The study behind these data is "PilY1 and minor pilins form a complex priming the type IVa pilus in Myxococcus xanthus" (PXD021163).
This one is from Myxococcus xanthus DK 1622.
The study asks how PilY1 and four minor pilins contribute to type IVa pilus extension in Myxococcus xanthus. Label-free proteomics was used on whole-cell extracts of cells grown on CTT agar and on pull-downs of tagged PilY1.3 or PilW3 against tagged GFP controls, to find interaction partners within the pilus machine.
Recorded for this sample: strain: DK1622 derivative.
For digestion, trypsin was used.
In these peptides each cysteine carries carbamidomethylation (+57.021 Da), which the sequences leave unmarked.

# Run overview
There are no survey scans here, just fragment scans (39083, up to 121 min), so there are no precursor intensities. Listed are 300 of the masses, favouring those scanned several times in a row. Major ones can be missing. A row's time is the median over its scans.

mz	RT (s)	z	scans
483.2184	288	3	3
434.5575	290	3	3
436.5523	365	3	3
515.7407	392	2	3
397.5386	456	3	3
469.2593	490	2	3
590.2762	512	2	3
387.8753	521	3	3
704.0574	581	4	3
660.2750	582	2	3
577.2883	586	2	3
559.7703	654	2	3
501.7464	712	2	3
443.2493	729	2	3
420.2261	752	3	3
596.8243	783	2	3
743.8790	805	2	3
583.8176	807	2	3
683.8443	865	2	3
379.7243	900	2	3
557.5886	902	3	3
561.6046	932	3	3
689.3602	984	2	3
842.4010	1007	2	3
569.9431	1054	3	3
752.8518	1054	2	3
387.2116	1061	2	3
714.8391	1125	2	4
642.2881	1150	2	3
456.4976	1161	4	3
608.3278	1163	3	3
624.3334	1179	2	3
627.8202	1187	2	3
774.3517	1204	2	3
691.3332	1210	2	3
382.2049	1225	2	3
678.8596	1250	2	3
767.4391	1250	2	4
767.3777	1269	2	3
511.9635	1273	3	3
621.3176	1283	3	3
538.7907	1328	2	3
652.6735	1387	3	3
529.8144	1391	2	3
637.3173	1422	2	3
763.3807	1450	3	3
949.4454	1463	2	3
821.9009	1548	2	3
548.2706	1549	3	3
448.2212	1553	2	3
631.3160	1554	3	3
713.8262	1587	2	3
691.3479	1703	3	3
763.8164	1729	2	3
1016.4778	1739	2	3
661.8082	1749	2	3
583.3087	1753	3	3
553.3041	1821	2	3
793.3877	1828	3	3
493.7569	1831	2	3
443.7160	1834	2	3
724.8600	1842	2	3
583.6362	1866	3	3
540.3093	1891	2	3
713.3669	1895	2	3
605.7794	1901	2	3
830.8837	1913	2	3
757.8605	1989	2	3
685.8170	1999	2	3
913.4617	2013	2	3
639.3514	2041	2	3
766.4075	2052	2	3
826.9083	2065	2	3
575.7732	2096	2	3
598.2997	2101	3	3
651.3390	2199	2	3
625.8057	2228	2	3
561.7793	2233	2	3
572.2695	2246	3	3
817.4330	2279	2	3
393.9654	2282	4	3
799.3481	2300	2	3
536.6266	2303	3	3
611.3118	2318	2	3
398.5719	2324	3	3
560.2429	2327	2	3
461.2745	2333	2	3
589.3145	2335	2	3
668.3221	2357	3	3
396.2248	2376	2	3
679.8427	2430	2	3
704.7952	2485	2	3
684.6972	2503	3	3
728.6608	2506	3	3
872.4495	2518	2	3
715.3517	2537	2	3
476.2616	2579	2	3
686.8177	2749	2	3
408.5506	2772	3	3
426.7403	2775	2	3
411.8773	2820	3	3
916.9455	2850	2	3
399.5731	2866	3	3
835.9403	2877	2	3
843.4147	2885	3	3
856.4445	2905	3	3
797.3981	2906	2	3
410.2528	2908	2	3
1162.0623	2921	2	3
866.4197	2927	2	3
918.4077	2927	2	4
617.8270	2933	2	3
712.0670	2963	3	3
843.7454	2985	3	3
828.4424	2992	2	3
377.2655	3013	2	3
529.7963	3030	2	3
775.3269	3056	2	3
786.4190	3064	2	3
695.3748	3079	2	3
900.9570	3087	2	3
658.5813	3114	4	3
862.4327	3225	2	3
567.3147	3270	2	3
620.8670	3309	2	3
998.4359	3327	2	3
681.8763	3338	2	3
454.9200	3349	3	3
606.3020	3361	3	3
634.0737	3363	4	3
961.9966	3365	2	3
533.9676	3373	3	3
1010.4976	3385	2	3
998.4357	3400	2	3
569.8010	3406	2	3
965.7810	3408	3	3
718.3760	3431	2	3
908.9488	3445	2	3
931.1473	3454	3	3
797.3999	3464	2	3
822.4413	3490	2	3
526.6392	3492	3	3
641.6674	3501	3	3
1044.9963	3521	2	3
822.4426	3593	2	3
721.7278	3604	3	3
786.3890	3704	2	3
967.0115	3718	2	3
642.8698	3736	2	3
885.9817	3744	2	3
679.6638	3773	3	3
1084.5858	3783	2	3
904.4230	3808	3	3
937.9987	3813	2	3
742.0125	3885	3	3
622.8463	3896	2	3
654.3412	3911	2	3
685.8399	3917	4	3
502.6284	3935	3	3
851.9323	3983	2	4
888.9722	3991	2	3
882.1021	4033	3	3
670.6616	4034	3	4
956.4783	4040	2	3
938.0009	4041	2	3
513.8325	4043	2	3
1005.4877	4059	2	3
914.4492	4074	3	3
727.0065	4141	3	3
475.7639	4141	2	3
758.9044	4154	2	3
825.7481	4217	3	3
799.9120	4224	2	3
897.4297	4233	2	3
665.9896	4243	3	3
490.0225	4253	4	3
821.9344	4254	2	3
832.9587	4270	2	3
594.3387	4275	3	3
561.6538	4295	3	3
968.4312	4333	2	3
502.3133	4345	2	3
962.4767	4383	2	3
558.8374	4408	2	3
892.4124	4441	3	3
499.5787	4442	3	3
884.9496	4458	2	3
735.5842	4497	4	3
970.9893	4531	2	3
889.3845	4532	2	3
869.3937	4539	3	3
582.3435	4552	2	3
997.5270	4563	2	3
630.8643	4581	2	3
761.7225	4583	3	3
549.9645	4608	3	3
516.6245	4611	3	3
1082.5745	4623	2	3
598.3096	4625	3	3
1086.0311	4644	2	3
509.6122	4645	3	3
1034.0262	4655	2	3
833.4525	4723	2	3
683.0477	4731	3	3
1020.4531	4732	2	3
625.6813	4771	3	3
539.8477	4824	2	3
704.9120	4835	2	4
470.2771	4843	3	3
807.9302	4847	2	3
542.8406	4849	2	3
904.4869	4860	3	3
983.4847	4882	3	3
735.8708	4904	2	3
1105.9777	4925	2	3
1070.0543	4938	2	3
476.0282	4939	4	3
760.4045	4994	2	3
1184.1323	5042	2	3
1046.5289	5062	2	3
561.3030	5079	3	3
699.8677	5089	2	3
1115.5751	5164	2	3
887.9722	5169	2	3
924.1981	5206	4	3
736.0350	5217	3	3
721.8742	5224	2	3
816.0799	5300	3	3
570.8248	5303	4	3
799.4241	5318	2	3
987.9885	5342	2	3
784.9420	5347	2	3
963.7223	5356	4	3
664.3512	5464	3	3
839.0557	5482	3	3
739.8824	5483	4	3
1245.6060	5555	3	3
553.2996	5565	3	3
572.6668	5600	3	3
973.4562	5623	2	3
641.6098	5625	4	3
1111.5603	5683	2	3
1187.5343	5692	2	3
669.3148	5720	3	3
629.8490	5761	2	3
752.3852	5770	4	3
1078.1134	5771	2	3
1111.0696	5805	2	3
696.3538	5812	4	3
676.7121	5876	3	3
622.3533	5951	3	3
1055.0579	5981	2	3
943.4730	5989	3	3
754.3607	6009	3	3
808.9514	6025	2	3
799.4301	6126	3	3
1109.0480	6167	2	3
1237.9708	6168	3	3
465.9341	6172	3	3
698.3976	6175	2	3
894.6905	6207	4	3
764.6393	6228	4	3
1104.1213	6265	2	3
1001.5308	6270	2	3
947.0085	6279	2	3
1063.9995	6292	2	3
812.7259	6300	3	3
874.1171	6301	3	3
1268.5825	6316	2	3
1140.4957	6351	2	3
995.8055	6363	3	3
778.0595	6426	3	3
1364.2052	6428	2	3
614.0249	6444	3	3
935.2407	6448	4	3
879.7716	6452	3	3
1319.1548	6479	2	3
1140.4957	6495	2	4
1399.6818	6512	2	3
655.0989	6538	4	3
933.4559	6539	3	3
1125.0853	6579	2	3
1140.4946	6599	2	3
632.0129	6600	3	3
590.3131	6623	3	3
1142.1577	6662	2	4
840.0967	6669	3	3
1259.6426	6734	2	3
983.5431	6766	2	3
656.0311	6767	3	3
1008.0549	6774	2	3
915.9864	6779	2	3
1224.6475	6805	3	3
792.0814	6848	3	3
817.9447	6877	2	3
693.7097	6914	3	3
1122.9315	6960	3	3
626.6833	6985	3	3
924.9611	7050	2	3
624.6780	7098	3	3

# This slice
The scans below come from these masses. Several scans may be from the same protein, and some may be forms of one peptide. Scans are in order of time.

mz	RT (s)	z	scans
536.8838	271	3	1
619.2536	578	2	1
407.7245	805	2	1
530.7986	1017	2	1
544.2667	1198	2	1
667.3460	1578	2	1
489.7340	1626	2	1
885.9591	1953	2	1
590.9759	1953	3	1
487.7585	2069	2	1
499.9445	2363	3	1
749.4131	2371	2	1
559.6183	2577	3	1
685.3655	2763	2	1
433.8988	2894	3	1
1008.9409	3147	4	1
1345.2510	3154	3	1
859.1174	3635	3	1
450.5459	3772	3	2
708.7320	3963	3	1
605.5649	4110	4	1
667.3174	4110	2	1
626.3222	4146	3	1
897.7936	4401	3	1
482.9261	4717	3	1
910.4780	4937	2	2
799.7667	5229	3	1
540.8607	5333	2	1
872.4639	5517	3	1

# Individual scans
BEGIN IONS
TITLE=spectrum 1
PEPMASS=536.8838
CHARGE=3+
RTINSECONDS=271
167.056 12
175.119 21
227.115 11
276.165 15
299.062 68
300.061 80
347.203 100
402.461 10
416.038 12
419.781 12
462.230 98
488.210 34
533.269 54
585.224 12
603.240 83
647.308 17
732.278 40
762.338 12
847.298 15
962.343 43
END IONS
What it could be: {"SRDEDEDDNADATR": "secure, 99%"}
Source protein: FHA domain/tetratricopeptide repeat protein (MXAN_2520, Q1D9D4)
Peak assignments:
175.119	y1
227.115	b2-17
276.165	y2
347.203	y3
462.230	y4
488.210	b4
533.269	y5
585.224	b5-18
603.240	b5
647.308	y6
732.278	b6
762.338	y7
847.298	b7
962.343	b8

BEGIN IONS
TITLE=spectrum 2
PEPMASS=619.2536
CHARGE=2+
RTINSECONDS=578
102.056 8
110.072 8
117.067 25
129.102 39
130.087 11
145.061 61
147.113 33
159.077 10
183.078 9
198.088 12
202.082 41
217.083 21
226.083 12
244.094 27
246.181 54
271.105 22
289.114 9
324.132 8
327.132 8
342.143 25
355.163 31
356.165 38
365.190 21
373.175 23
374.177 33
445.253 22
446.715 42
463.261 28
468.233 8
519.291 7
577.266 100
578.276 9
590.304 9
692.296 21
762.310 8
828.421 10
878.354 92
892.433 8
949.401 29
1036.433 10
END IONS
What it could be: {"SGGSAGEDPDSMK": "secure, 99%"}
Source protein: FHA domain/tetratricopeptide repeat protein (MXAN_2520, Q1D9D4)
Peak assignments:
102.056	imm(E)
117.067	a2
129.102	y1-18
130.087	y1-17
145.061	b2
147.113	y1
159.077	SA internal
202.082	b3
271.105	b4-18
289.114	b4
342.143	b5-18
365.190	y3
577.266	y5
692.296	y6
878.354	y8
949.401	y9
1036.433	y10

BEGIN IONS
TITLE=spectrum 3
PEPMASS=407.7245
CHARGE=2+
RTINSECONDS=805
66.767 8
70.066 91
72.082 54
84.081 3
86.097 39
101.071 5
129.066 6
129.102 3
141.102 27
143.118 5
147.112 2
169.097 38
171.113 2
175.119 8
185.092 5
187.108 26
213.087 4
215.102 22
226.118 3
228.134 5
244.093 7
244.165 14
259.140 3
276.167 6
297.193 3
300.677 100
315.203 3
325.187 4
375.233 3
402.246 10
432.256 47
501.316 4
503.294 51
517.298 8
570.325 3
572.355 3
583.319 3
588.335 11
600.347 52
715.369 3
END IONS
What it could be: {"VDPAGVTR": "secure, 99%"}
Source protein: oxoglutarate dehydrogenase (succinyl-transferring) (sucA, Q1CZK3)
Peak assignments:
70.066	imm(P)
72.082	imm(V)
101.071	AG-28 internal
129.066	AG internal
141.102	PA-28 internal
169.097	PA internal
175.119	y1
185.092	DP-28 internal
187.108	a2
213.087	DP internal
215.102	b2
226.118	PAG internal
228.134	AGV internal
259.140	y2-17
276.167	y2
300.677	y6^2
325.187	PAGV internal
375.233	y3
432.256	y4
503.294	y5
583.319	y6-17
600.347	y6
715.369	y7

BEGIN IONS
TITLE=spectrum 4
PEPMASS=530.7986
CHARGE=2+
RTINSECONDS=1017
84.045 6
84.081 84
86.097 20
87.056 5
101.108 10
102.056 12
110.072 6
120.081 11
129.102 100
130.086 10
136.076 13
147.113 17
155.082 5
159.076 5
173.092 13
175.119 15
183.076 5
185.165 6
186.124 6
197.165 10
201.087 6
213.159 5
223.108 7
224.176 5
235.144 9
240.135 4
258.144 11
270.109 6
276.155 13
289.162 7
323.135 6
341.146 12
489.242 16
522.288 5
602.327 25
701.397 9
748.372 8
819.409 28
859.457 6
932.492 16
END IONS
What it could be: {"KLATELEEK": "secure, 99%"}
Source protein: FHA domain/tetratricopeptide repeat protein (MXAN_2520, Q1D9D4)
Peak assignments:
84.045	imm(E-18)
84.081	imm(K-17)
86.097	imm(L/I)
101.108	a1
102.056	imm(E)
129.102	y1-18
130.086	y1-17
147.113	y1
224.176	b2-18
258.144	y2-18
276.155	y2
522.288	precursor-17^2
748.372	y6
819.409	y7
932.492	y8

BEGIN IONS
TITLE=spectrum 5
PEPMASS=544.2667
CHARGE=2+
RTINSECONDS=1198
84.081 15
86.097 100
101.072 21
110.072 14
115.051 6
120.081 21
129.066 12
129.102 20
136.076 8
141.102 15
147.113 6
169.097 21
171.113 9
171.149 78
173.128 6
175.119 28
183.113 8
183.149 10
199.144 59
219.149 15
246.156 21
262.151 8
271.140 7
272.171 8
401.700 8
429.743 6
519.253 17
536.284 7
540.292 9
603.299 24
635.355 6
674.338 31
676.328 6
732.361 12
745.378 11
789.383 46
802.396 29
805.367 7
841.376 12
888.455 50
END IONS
What it could be: {"GDLGAAGSHFR": "secure, 98%"}
Source protein: FHA domain/tetratricopeptide repeat protein (MXAN_2520, Q1D9D4)
Peak assignments:
86.097	imm(L/I)
110.072	imm(H)
120.081	imm(F)
175.119	y1
401.700	y8^2
603.299	y5
674.338	y6
745.378	y7
802.396	y8
Likely co-fragmented peptide: VVVGGGVGAESR/2 at m/z 543.80, with b2 199.144, y2 262.151, y5 519.253, y8 732.361, y9 789.383, y10 888.455

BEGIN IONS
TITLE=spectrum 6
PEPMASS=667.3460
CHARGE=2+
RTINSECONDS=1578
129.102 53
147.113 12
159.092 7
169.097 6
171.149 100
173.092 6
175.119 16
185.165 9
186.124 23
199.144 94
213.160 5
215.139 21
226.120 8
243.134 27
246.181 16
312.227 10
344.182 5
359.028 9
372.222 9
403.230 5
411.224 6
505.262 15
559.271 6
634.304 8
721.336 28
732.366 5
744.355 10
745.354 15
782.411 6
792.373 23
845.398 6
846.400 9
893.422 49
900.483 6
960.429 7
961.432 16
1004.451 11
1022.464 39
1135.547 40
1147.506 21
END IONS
What it could be: {"VVIETASEGSDVK": "secure, 99%"}
Source protein: FHA domain/tetratricopeptide repeat protein (MXAN_2520, Q1D9D4)
Peak assignments:
129.102	y1-18
147.113	y1
171.149	a2
173.092	TA internal
185.165	VI-28 internal
199.144	b2
213.160	VI internal
215.139	IE-28 internal
243.134	IE internal
246.181	y2
312.227	b3
344.182	y3-17
505.262	y5
559.271	y11-18^2
634.304	y6
721.336	y7
792.373	y8
893.422	y9
1004.451	y10-18
1022.464	y10
1135.547	y11

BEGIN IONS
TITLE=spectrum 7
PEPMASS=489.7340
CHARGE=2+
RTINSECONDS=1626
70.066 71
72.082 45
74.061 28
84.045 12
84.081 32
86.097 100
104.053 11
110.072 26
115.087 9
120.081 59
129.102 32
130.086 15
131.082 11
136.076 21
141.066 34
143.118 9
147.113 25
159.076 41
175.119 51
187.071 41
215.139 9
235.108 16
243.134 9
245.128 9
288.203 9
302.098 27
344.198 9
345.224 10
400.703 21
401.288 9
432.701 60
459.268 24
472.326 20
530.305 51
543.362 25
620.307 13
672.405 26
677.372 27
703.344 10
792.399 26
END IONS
What it could be: {"ADDFANAVR": "secure, 99%"}
Source protein: FHA domain/tetratricopeptide repeat protein (MXAN_2520, Q1D9D4)
Peak assignments:
72.082	imm(V)
120.081	imm(F)
159.076	a2
175.119	y1
187.071	b2
302.098	b3
345.224	y3
459.268	y4
530.305	y5
677.372	y6
792.399	y7

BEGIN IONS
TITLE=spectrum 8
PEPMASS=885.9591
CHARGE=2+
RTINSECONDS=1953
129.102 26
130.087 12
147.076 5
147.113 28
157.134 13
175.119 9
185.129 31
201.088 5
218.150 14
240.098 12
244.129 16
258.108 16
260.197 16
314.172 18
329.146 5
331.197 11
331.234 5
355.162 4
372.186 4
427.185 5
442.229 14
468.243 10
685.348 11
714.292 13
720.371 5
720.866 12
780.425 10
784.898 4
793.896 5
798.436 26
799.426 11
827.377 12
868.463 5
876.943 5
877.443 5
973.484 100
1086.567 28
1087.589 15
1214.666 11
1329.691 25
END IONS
What it could be: {"LAEQN(deam)KIPAEESEAIK": "secure, 99%"}
Source protein: oxoglutarate dehydrogenase (succinyl-transferring) (sucA, Q1CZK3)
Peak assignments:
129.102	y1-18
130.087	y1-17
147.113	y1
157.134	a2
185.129	b2
201.088	AE internal
240.098	EQ-18 internal
244.129	N(deam)K internal
258.108	EQ internal
260.197	y2
314.172	b3
329.146	AEQ internal
331.234	y3
372.186	QN(deam)K internal
427.185	PAEE internal
442.229	b4
685.348	b6
720.371	y13-18^2
720.866	y13-17^2
780.425	b7-18
784.898	y14-18^2
793.896	y14^2
798.436	b7
877.443	precursor-17^2
973.484	y9
1086.567	y10
1214.666	y11
1329.691	y12

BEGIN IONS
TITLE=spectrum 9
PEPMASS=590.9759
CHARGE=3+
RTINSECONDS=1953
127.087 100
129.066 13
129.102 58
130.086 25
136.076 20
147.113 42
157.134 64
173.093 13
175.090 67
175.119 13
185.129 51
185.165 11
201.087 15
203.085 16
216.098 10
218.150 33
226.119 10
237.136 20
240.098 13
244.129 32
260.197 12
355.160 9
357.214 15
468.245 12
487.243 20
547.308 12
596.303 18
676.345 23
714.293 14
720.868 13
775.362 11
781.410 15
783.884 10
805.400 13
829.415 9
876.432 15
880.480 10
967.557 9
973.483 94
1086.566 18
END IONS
Same neutral mass as scan 8, at another charge and at about the same time. Recurring here: scan 8's b2, y1, y2, y9 and y10.
What it could be: {"LAEQN(deam)KIPAEESEAIK": "probable, 90%", "LAEQ(deam)NKIPAEESEAIK": "outside chance, 5%"}
Source protein: oxoglutarate dehydrogenase (succinyl-transferring) (sucA, Q1CZK3)
Peak assignments (top candidate):
129.102	y1-18
130.086	y1-17
147.113	y1
157.134	a2
173.093	AE-28 internal
185.129	b2
201.087	AE internal
244.129	N(deam)K internal
260.197	y2
357.214	N(deam)KI internal
487.243	y9^2
547.308	y5
676.345	y6
720.868	y13-17^2
781.410	b7-17
805.400	y7
829.415	y15^2
876.432	y8
973.483	y9
1086.566	y10

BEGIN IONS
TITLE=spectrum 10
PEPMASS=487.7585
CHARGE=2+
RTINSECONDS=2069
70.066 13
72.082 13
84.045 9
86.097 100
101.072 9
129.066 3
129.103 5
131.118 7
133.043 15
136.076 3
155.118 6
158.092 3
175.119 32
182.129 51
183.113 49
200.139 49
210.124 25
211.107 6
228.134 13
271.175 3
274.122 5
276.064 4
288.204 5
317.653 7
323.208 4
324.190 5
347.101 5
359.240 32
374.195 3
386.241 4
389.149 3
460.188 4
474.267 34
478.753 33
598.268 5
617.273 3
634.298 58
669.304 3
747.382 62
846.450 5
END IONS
What it could be: {"QVLCDALR": "secure, 99%"}
Source protein: oxoglutarate dehydrogenase (succinyl-transferring) (sucA, Q1CZK3)
Peak assignments:
72.082	imm(V)
84.045	imm(Q-17)
86.097	imm(L/I)
101.072	a1
133.043	imm(C(cam))
158.092	y1-17
175.119	y1
200.139	a2
210.124	b2-18
211.107	b2-17
228.134	b2
271.175	y2-17
274.122	LC internal
276.064	CD internal
288.204	y2
317.653	y5^2
323.208	b3-18
324.190	b3-17
347.101	CDA internal
359.240	y3
374.195	y6^2
389.149	LCD internal
460.188	LCDA internal
474.267	y4
478.753	precursor-18^2
598.268	b5-18
617.273	y5-17
634.298	y5
669.304	b6-18
747.382	y6
846.450	y7

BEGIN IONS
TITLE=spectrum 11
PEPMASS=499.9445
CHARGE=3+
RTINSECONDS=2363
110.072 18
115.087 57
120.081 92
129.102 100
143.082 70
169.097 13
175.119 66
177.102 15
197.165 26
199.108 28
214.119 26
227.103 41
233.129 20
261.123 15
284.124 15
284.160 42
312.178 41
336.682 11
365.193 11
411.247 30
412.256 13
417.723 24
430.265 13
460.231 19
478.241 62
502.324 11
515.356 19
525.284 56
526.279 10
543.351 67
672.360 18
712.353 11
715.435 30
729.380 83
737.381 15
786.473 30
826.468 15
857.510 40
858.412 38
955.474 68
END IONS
What it could be: {"KLSTLPEGFNVHR": "secure, 99%"}
Source protein: oxoglutarate dehydrogenase (succinyl-transferring) (sucA, Q1CZK3)
Peak assignments:
110.072	imm(H)
120.081	imm(F)
175.119	y1
199.108	PE-28 internal
227.103	PE internal
284.124	PEG internal
312.178	y2
336.682	y5^2
365.193	y6^2
411.247	y3
412.256	b4-18
430.265	b4
478.241	y8^2
515.356	a5
525.284	y4
543.351	b5
672.360	y5
712.353	y6-17
729.380	y6
826.468	b8
955.474	y8
Likely co-fragmented peptide: AAAANVELLK/2 at m/z 500.30, with b2 143.082, b3 214.119, y4 502.324, y6 715.435, y7 786.473, y8 857.510

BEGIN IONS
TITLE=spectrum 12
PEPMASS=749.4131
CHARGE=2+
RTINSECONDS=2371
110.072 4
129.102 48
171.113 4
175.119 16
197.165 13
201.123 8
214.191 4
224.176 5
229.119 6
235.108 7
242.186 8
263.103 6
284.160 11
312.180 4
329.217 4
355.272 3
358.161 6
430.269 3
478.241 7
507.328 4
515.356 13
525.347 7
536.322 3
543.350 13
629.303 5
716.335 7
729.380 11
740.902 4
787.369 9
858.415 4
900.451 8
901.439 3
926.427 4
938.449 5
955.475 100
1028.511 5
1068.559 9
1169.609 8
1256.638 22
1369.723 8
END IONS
The same neutral mass as scan 11, at another charge and at about the same time. Shared peaks include scan 11's b4, b5, y1, y2, y6, y8 and y8^2.
What it could be: {"KLSTLPEGFNVHR": "secure, 99%"}
Source protein: oxoglutarate dehydrogenase (succinyl-transferring) (sucA, Q1CZK3)
Peak assignments:
110.072	imm(H)
175.119	y1
201.123	LS internal
214.191	a2
224.176	b2-18
242.186	b2
312.180	y2
329.217	b3
430.269	b4
478.241	y8^2
515.356	a5
543.350	b5
729.380	y6
740.902	precursor-17^2
858.415	y7
938.449	y8-17
955.475	y8
1068.559	y9
1169.609	y10
1256.638	y11
1369.723	y12

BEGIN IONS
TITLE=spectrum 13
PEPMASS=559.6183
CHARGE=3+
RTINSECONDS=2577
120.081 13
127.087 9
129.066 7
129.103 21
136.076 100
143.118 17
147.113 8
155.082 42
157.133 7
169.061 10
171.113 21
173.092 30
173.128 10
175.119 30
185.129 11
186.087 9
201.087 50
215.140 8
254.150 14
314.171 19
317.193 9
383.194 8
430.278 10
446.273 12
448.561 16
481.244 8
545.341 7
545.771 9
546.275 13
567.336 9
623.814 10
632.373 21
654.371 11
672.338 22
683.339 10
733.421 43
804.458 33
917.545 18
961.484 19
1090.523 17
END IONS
What it could be: {"VAYPGVEGSYSHLAAR": "secure, 99%"}
Source protein: Bifunctional chorismate mutase/prephenate dehydratase (pheA, Q1D7F3)
Peak assignments:
136.076	imm(Y)
143.118	a2
171.113	b2
175.119	y1
254.150	PGV internal
317.193	y3
383.194	PGVE internal
430.278	y4
448.561	y13^3
481.244	y9^2
545.771	y10^2
567.336	y5
623.814	y12^2
654.371	y6
672.338	y13^2
961.484	y9
1090.523	y10

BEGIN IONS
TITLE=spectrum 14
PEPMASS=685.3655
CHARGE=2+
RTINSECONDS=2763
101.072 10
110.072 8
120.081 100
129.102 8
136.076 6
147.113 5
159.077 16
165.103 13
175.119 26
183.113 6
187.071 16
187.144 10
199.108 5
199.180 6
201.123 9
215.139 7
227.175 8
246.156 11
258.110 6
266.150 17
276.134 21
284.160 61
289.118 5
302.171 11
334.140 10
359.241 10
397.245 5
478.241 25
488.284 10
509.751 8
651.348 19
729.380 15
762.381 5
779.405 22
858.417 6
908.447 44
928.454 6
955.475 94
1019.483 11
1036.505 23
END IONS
Against scan 12, this peptide measures about 128.10 Da lighter. The peaks in common include that scan's y1, y6, y7, y8 and y8^2. Shifted by that mass: scan 12's b3 to 201.123 (b2 here), b4 to 302.171 (b3 here).
What it could be: {"LSTLPEGFNVHR": "secure, 99%"}
Source protein: oxoglutarate dehydrogenase (succinyl-transferring) (sucA, Q1CZK3)
Peak assignments:
110.072	imm(H)
120.081	imm(F)
175.119	y1
183.113	b2-18
187.144	TL-28 internal
201.123	b2
215.139	TL internal
284.160	b3-18
302.171	b3
397.245	b4-18
478.241	y8^2
729.380	y6
858.417	y7
955.475	y8
Likely co-fragmented peptide: DAFQEQYELAR/2 at m/z 685.32, with b2 187.071, y2 246.156, b3 334.140, y3 359.241, y4 488.284, y5 651.348, y6 779.405, y7 908.447, y8 1036.505

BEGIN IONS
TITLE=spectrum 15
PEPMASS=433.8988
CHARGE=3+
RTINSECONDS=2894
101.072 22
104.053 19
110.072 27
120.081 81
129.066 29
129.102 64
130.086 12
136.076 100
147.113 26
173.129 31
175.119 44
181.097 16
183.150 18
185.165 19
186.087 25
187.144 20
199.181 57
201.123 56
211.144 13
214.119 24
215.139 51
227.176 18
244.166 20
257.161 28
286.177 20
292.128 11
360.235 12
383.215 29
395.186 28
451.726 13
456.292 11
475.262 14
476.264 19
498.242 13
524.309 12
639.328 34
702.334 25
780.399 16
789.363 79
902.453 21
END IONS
What it could be: {"AGGVLLSGFDHAR": "secure, 99%"}
Source protein: Bifunctional chorismate mutase/prephenate dehydratase (pheA, Q1D7F3)
Peak assignments:
101.072	a2
110.072	imm(H)
120.081	imm(F)
129.066	b2
175.119	y1
186.087	b3
214.119	GGV internal
292.128	SGF internal
383.215	y3
395.186	y7^2
451.726	y8^2
498.242	y4
702.334	y6
789.363	y7
902.453	y8

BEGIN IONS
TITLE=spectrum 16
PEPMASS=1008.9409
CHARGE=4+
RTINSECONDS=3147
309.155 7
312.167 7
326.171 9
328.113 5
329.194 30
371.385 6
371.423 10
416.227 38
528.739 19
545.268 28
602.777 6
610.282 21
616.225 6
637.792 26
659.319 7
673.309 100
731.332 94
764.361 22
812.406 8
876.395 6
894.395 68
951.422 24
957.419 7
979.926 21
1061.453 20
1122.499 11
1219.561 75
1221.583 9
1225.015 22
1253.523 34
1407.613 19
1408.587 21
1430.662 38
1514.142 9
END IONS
What it could be: {"RRPASEDEDFAAPASGEDGYPDDGPPNPDLYGEESPGR": "probable, 90%"}
Source protein: FHA domain/tetratricopeptide repeat protein (MXAN_2520, Q1D9D4)
Peak assignments:
309.155	PPN internal
312.167	y3-17
326.171	PDL internal
328.113	PDD internal
329.194	y3
416.227	y4
528.739	b9^2
545.268	y5
610.282	y11^2
637.792	b11^2
673.309	b12^2
731.332	y7
764.361	y14^2
812.406	b7
876.395	y8-18
894.395	y8
951.422	b18^2
979.926	b19^2
1061.453	b20^2
1122.499	y10
1219.561	y11
1225.015	b23^2
1253.523	b24^2
1407.613	b27^2
1430.662	y13

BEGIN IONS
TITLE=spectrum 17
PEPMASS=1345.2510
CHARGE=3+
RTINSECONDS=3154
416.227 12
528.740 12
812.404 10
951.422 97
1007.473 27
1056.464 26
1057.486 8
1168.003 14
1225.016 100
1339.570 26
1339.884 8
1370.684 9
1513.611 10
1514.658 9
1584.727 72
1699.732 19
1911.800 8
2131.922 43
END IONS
What it could be: {"RRPASEDEDFAAPASGEDGYPDDGPPNPDLYGEESPGR as its M+1 isotope": "uncertain, 60%", "anything else": "uncertain, 40%"}
Source protein: FHA domain/tetratricopeptide repeat protein (MXAN_2520, Q1D9D4), if the peptide is right
Peak assignments:
416.227	y4
528.740	b9^2
812.404	b7
951.422	b18^2
1007.473	y9
1056.464	b9
1225.016	b23^2
1513.611	b29^2
1584.727	y15
1699.732	y16
1911.800	y18
2131.922	y20

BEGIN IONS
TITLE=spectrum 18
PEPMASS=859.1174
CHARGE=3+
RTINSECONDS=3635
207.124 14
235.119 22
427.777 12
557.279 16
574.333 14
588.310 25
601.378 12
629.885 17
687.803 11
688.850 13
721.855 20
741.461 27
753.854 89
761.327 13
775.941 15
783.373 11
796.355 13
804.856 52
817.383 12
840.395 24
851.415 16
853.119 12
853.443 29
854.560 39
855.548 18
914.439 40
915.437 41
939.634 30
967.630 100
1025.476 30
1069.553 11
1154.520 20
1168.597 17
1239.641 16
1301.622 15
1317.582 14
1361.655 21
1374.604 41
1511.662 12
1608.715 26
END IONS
What it could be: {"RLSGLTLLLPHGYEGQGPEHSSAR": "probable, 90%"}
Source protein: oxoglutarate dehydrogenase (succinyl-transferring) (sucA, Q1CZK3)
Peak assignments:
207.124	PH-28 internal
235.119	PH internal
427.777	b8^2
557.279	y5
601.378	b11^2
629.885	b12^2
687.803	y13^2
741.461	b7
775.941	b14^2
783.373	y7
796.355	y15-17^2
804.856	y15^2
840.395	y8
853.119	precursor-18^3
853.443	precursor-17^3
939.634	a9
967.630	b9
1025.476	y10
1069.553	b20-18^2
1154.520	y11
1317.582	y12
1374.604	y13
1511.662	y14
1608.715	y15

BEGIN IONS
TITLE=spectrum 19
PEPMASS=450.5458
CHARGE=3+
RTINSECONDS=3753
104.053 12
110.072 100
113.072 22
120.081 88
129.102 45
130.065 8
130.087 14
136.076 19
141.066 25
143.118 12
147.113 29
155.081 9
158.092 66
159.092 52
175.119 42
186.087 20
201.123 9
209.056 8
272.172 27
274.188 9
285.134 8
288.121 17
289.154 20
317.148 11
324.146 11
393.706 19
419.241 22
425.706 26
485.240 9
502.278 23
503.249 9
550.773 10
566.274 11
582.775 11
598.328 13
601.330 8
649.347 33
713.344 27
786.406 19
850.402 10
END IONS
What it could be: {"NAGAWHFM(ox)FPR": "secure, 99%"}
Source protein: oxoglutarate dehydrogenase (succinyl-transferring) (sucA, Q1CZK3)
Peak assignments:
104.053	imm(M)
110.072	imm(H)
120.081	imm(F)
158.092	a2
159.092	imm(W)
175.119	y1
186.087	b2
272.172	y2
285.134	HF internal
324.146	WH internal
393.706	y6-64^2
419.241	y3
425.706	y6^2
502.278	y4-64
550.773	y9-64^2
566.274	y4
582.775	y9^2
649.347	y5-64
713.344	y5
786.406	y6-64
850.402	y6

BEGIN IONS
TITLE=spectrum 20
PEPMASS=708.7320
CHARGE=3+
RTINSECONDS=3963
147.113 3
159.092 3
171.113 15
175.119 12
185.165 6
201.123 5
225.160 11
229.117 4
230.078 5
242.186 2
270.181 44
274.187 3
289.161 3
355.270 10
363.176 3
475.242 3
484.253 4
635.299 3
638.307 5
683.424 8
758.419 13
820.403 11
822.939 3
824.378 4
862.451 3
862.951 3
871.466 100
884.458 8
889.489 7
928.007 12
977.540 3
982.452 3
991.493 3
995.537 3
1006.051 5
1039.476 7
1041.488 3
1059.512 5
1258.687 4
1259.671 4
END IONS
What it could be: none found

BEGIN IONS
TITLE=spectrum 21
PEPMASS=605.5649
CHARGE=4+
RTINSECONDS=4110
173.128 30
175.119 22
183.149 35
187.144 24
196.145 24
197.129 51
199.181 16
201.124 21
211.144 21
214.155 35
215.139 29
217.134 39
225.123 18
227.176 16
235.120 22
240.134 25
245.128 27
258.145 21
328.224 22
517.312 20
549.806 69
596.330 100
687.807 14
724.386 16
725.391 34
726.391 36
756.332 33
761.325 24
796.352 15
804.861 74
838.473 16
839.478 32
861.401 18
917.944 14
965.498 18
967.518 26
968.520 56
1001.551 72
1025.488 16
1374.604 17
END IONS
Compared with scan 18, this peptide measures about 156.10 Da lighter. Recurring here: scan 18's y13, y13^2 and y15^2.
What it could be: {"LSGLTLLLPHGYEGQGPEHSSAR": "probable, 90%"}
Source protein: oxoglutarate dehydrogenase (succinyl-transferring) (sucA, Q1CZK3)
Peak assignments:
173.128	a2
175.119	y1
201.124	b2
240.134	b3-18
258.145	b3
328.224	LTL internal
687.807	y13^2
726.391	b14^2
756.332	y14^2
796.352	y15-17^2
804.861	y15^2
861.401	y16^2
917.944	y17^2
1374.604	y13

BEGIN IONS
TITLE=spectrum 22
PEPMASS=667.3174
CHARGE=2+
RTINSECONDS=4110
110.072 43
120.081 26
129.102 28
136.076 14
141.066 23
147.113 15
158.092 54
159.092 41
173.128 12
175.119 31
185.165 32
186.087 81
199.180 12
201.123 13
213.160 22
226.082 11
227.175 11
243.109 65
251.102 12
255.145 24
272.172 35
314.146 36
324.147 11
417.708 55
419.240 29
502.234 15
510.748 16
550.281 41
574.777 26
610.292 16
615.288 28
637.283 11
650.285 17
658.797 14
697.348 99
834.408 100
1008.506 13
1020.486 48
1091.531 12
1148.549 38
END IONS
Against scan 19, the neutral mass is about 16.00 Da lighter. Recurring here: scan 19's b2, y1, y2 and y3. Moved by the same mass, divided by the ion's charge: scan 19's y4 to 550.281, y5 to 697.348, y6 to 834.408, y6^2 to 417.708, y9^2 to 574.777.
What it could be: {"NAGAWHFMFPR": "secure, 99%"}
Source protein: oxoglutarate dehydrogenase (succinyl-transferring) (sucA, Q1CZK3)
Peak assignments:
110.072	imm(H)
120.081	imm(F)
158.092	a2
159.092	imm(W)
175.119	y1
186.087	b2
226.082	b3-17
243.109	b3
255.145	y2-17
272.172	y2
314.146	b4
324.147	WH internal
417.708	y6^2
419.240	y3
502.234	y7-17^2
510.748	y7^2
550.281	y4
574.777	y9^2
610.292	y10^2
637.283	b6
658.797	precursor-17^2
697.348	y5
834.408	y6
1020.486	y7
1091.531	y8
1148.549	y9

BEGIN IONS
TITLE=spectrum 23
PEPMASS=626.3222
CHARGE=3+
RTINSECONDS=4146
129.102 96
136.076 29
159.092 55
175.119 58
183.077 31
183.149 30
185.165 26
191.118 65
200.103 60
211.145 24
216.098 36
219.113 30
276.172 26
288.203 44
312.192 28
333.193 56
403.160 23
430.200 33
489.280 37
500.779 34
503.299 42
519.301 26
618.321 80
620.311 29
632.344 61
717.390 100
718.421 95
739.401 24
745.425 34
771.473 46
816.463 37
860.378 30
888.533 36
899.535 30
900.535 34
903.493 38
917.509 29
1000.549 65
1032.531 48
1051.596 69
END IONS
What it could be: {"QESQFKEPSALEGLWK": "probable, 90%"}
Source protein: oxoglutarate dehydrogenase (succinyl-transferring) (sucA, Q1CZK3)
Peak assignments:
129.102	y1-18
159.092	imm(W)
333.193	y2
430.200	b7-18^2
500.779	y9^2
503.299	y4
620.311	precursor-18^3
632.344	y5
745.425	y6
816.463	y7
860.378	b7-17
903.493	y8
1000.549	y9

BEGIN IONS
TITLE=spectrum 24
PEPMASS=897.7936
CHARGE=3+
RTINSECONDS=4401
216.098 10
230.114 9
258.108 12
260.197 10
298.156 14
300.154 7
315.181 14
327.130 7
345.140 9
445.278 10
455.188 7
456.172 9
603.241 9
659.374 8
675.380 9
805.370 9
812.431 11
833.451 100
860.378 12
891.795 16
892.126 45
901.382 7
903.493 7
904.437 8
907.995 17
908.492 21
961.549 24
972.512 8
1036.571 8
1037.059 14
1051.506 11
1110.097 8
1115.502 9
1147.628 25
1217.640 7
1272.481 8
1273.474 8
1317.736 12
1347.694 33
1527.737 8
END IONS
Relative to scan 23, the neutral mass is about 814.41 Da heavier. Moved by the same mass, divided by the ion's charge: scan 23's y2 to 1147.628 (y10 here), y4 to 1317.736 (y12 here), y9^2 to 907.995 (y17^2 here).
What it could be: {"QESQFKEPSALEGLWKPYQGGALK": "probable, 90%"}
Source protein: oxoglutarate dehydrogenase (succinyl-transferring) (sucA, Q1CZK3)
Peak assignments:
216.098	SQ internal
230.114	a2
258.108	b2
260.197	y2
300.154	LEG internal
315.181	WK internal
327.130	b3-18
345.140	b3
445.278	y5
455.188	b4-18
456.172	b4-17
603.241	b5-17
659.374	y12^2
833.451	y8
860.378	b7-17
891.795	precursor-18^3
892.126	precursor-17^3
907.995	y17^2
908.492	y17^2 isotope
961.549	y9
972.512	y18^2
1036.571	y19^2
1051.506	b18-17^2
1110.097	y20^2
1115.502	b10-17
1147.628	y10
1217.640	y22^2
1317.736	y12
1527.737	b14-17

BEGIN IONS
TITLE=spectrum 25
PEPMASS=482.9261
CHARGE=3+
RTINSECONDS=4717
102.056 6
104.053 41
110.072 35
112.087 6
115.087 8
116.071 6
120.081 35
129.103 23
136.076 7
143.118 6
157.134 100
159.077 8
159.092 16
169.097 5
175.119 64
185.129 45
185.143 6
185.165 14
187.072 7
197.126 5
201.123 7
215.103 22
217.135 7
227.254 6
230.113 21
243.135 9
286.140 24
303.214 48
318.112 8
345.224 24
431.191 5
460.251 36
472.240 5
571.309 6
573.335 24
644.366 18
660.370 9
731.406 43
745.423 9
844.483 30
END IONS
What it could be: {"TQLEVMTALDAVR": "secure, 99%"}
Source protein: FHA domain/tetratricopeptide repeat protein (MXAN_2520, Q1D9D4)
Peak assignments:
102.056	imm(E)
104.053	imm(M)
112.087	imm(R-17)
175.119	y1
230.113	b2
286.140	DAV internal
345.224	y3
460.251	y4
472.240	b4
571.309	b5
573.335	y5
644.366	y6
745.423	y7

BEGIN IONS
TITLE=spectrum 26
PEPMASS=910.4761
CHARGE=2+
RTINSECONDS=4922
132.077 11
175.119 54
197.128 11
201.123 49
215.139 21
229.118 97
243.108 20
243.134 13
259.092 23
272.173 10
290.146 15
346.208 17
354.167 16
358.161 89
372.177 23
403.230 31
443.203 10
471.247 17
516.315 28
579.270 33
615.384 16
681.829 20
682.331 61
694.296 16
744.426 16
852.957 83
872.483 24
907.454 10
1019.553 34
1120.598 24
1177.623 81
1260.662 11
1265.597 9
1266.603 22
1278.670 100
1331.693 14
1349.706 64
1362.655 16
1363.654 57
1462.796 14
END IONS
What it could be: {"VEELATGTFQEVILDR": "secure, 99%"}
Source protein: oxoglutarate dehydrogenase (succinyl-transferring) (sucA, Q1CZK3)
Peak assignments:
175.119	y1
201.123	a2
215.139	EL-28 internal
229.118	b2
243.134	EL internal
259.092	EE internal
290.146	y2
354.167	EEL-18 internal
358.161	b3
372.177	EEL internal
403.230	y3
471.247	b4
516.315	y4
615.384	y5
744.426	y6
872.483	y7
1019.553	y8
1120.598	y9
1177.623	y10
1260.662	y11-18
1278.670	y11
1331.693	y12-18
1349.706	y12
1462.796	y13

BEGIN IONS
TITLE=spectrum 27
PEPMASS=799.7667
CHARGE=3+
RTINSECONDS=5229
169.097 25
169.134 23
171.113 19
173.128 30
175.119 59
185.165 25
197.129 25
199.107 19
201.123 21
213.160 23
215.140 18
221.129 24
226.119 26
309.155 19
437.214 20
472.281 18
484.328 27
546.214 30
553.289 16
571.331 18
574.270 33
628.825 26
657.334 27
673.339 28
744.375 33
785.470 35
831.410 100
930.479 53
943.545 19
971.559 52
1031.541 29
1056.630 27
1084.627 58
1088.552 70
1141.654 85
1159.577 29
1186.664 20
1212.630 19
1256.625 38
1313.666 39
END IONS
What it could be: {"LTLRPGFWLGPAGTVSAVHFDR": "secure, 99%"}
Source protein: JmjC domain protein (MXAN_4411, Q1D441)
Peak assignments:
169.097	PA internal
171.113	LG internal
173.128	TV-28 internal
175.119	y1
197.129	b2-18
201.123	TV internal
215.140	b2
226.119	GPA internal
437.214	y3
484.328	b4
571.331	b10^2
574.270	y4
628.825	y12^2
657.334	y13^2
673.339	y5
744.375	y6
785.470	b7
831.410	y7
930.479	y8
971.559	b8
1031.541	y9
1084.627	b9
1088.552	y10
1141.654	b10
1159.577	y11
1256.625	y12
1313.666	y13

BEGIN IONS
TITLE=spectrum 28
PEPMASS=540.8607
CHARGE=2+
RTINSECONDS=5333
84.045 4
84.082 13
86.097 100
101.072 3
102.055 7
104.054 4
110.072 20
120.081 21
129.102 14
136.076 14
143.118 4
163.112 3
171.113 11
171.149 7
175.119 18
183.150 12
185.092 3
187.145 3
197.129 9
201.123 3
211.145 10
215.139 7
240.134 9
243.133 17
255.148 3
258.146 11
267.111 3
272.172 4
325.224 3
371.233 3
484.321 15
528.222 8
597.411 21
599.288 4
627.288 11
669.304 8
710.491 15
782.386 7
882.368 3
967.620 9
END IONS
What it could be: {"IGSLLLVLPR": "probable, 90%"}
Peak assignments:
86.097	imm(L/I)
143.118	a2
171.113	b2
175.119	y1
183.150	LP-28 internal
201.123	SL internal
211.145	LP internal
240.134	b3-18
255.148	y2-17
258.146	b3
272.172	y2
371.233	b4
484.321	b5
597.411	y5
710.491	y6
967.620	y9

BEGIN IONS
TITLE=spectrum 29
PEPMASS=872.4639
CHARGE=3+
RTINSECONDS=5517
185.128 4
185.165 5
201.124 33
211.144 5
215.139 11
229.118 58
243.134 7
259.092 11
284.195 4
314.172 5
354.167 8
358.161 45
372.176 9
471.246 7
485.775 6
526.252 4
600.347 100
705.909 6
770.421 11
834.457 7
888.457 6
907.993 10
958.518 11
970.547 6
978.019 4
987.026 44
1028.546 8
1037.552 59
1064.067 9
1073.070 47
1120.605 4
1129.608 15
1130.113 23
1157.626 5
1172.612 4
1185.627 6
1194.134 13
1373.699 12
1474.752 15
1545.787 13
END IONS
Against scan 26, this peptide measures about 795.43 Da heavier. The peaks in common include scan 26's b2, b3 and b4. Shifted by that mass: that scan's y1 to 970.547 (y9 here).
What it could be: {"VEELATGTFQEVILDRVDPAGVTR": "secure, 99%"}
Source protein: oxoglutarate dehydrogenase (succinyl-transferring) (sucA, Q1CZK3)
Peak assignments:
185.128	LA internal
201.124	a2
215.139	EL-28 internal
229.118	b2
243.134	EL internal
259.092	EE internal
314.172	ELA internal
354.167	EEL-18 internal
358.161	b3
372.176	EEL internal
471.246	b4
485.775	y9^2
600.347	y6
705.909	y13^2
834.457	y15^2
907.993	y16^2
958.518	y17^2
970.547	y9
978.019	y18-18^2
987.026	y18^2
1028.546	y19-18^2
1037.552	y19^2
1064.067	y20-18^2
1073.070	y20^2
1120.605	y21-18^2
1129.608	y21^2
1130.113	y21^2 isotope
1185.627	y22-17^2
1194.134	y22^2

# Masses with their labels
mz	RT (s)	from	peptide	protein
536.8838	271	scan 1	SRDEDEDDNADATR	FHA domain/tetratricopeptide repeat protein (Q1D9D4)
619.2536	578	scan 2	SGGSAGEDPDSMK	FHA domain/tetratricopeptide repeat protein (Q1D9D4)
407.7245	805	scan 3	VDPAGVTR	sucA
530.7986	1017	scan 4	KLATELEEK	FHA domain/tetratricopeptide repeat protein (Q1D9D4)
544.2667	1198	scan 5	GDLGAAGSHFR	FHA domain/tetratricopeptide repeat protein (Q1D9D4)
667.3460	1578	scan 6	VVIETASEGSDVK	FHA domain/tetratricopeptide repeat protein (Q1D9D4)
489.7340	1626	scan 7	ADDFANAVR	FHA domain/tetratricopeptide repeat protein (Q1D9D4)
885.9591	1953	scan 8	LAEQN(deam)KIPAEESEAIK	sucA
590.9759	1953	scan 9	LAEQN(deam)KIPAEESEAIK (site uncertain)	sucA
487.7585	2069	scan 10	QVLCDALR	sucA
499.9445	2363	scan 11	KLSTLPEGFNVHR	sucA
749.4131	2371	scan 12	KLSTLPEGFNVHR	sucA
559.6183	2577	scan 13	VAYPGVEGSYSHLAAR	pheA
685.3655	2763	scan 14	LSTLPEGFNVHR	sucA
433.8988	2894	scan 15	AGGVLLSGFDHAR	pheA
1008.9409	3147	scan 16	RRPASEDEDFAAPASGEDGYPDDGPPNPDLYGEESPGR	FHA domain/tetratricopeptide repeat protein (Q1D9D4)
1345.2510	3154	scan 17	RRPASEDEDFAAPASGEDGYPDDGPPNPDLYGEESPGR as its M+1 isotope (uncertain)	FHA domain/tetratricopeptide repeat protein (Q1D9D4), if the peptide is right
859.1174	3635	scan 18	RLSGLTLLLPHGYEGQGPEHSSAR	sucA
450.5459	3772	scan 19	NAGAWHFM(ox)FPR	sucA
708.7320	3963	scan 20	unknown	-
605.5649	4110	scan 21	LSGLTLLLPHGYEGQGPEHSSAR	sucA
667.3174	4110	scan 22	NAGAWHFMFPR	sucA
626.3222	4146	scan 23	QESQFKEPSALEGLWK	sucA
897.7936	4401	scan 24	QESQFKEPSALEGLWKPYQGGALK	sucA
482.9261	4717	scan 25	TQLEVMTALDAVR	FHA domain/tetratricopeptide repeat protein (Q1D9D4)
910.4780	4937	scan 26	VEELATGTFQEVILDR	sucA
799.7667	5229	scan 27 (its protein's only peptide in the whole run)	LTLRPGFWLGPAGTVSAVHFDR	JmjC domain protein (Q1D441) (rests on one peptide)
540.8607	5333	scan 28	IGSLLLVLPR	-
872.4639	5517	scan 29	VEELATGTFQEVILDRVDPAGVTR	sucA

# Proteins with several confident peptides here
- Scans 1, 2, 4, 5, 6, 7, 16 and 25: 8 peptides of FHA domain/tetratricopeptide repeat protein (MXAN_2520, Q1D9D4). These scans cover residues 16-28, 33-70, 90-103, 352-360, 383-395, 426-434, 623-633 and 680-692 of its 704 residues. Scan 17 may belong here too.
- Scans 3, 8, 9, 10, 11, 12, 14, 18, 19, 21, 22, 23, 24, 26 and 29: 12 peptides of oxoglutarate dehydrogenase (succinyl-transferring) (sucA, Q1CZK3). These scans cover residues 507-522, 538-561, 573-593, 733-756, 814-837 and 899-909 of its 963 residues.
- Scans 13 and 15: 2 peptides of Bifunctional chorismate mutase/prephenate dehydratase (pheA, Q1D7F3). These scans cover residues 102-117 and 124-136 of its 379 residues.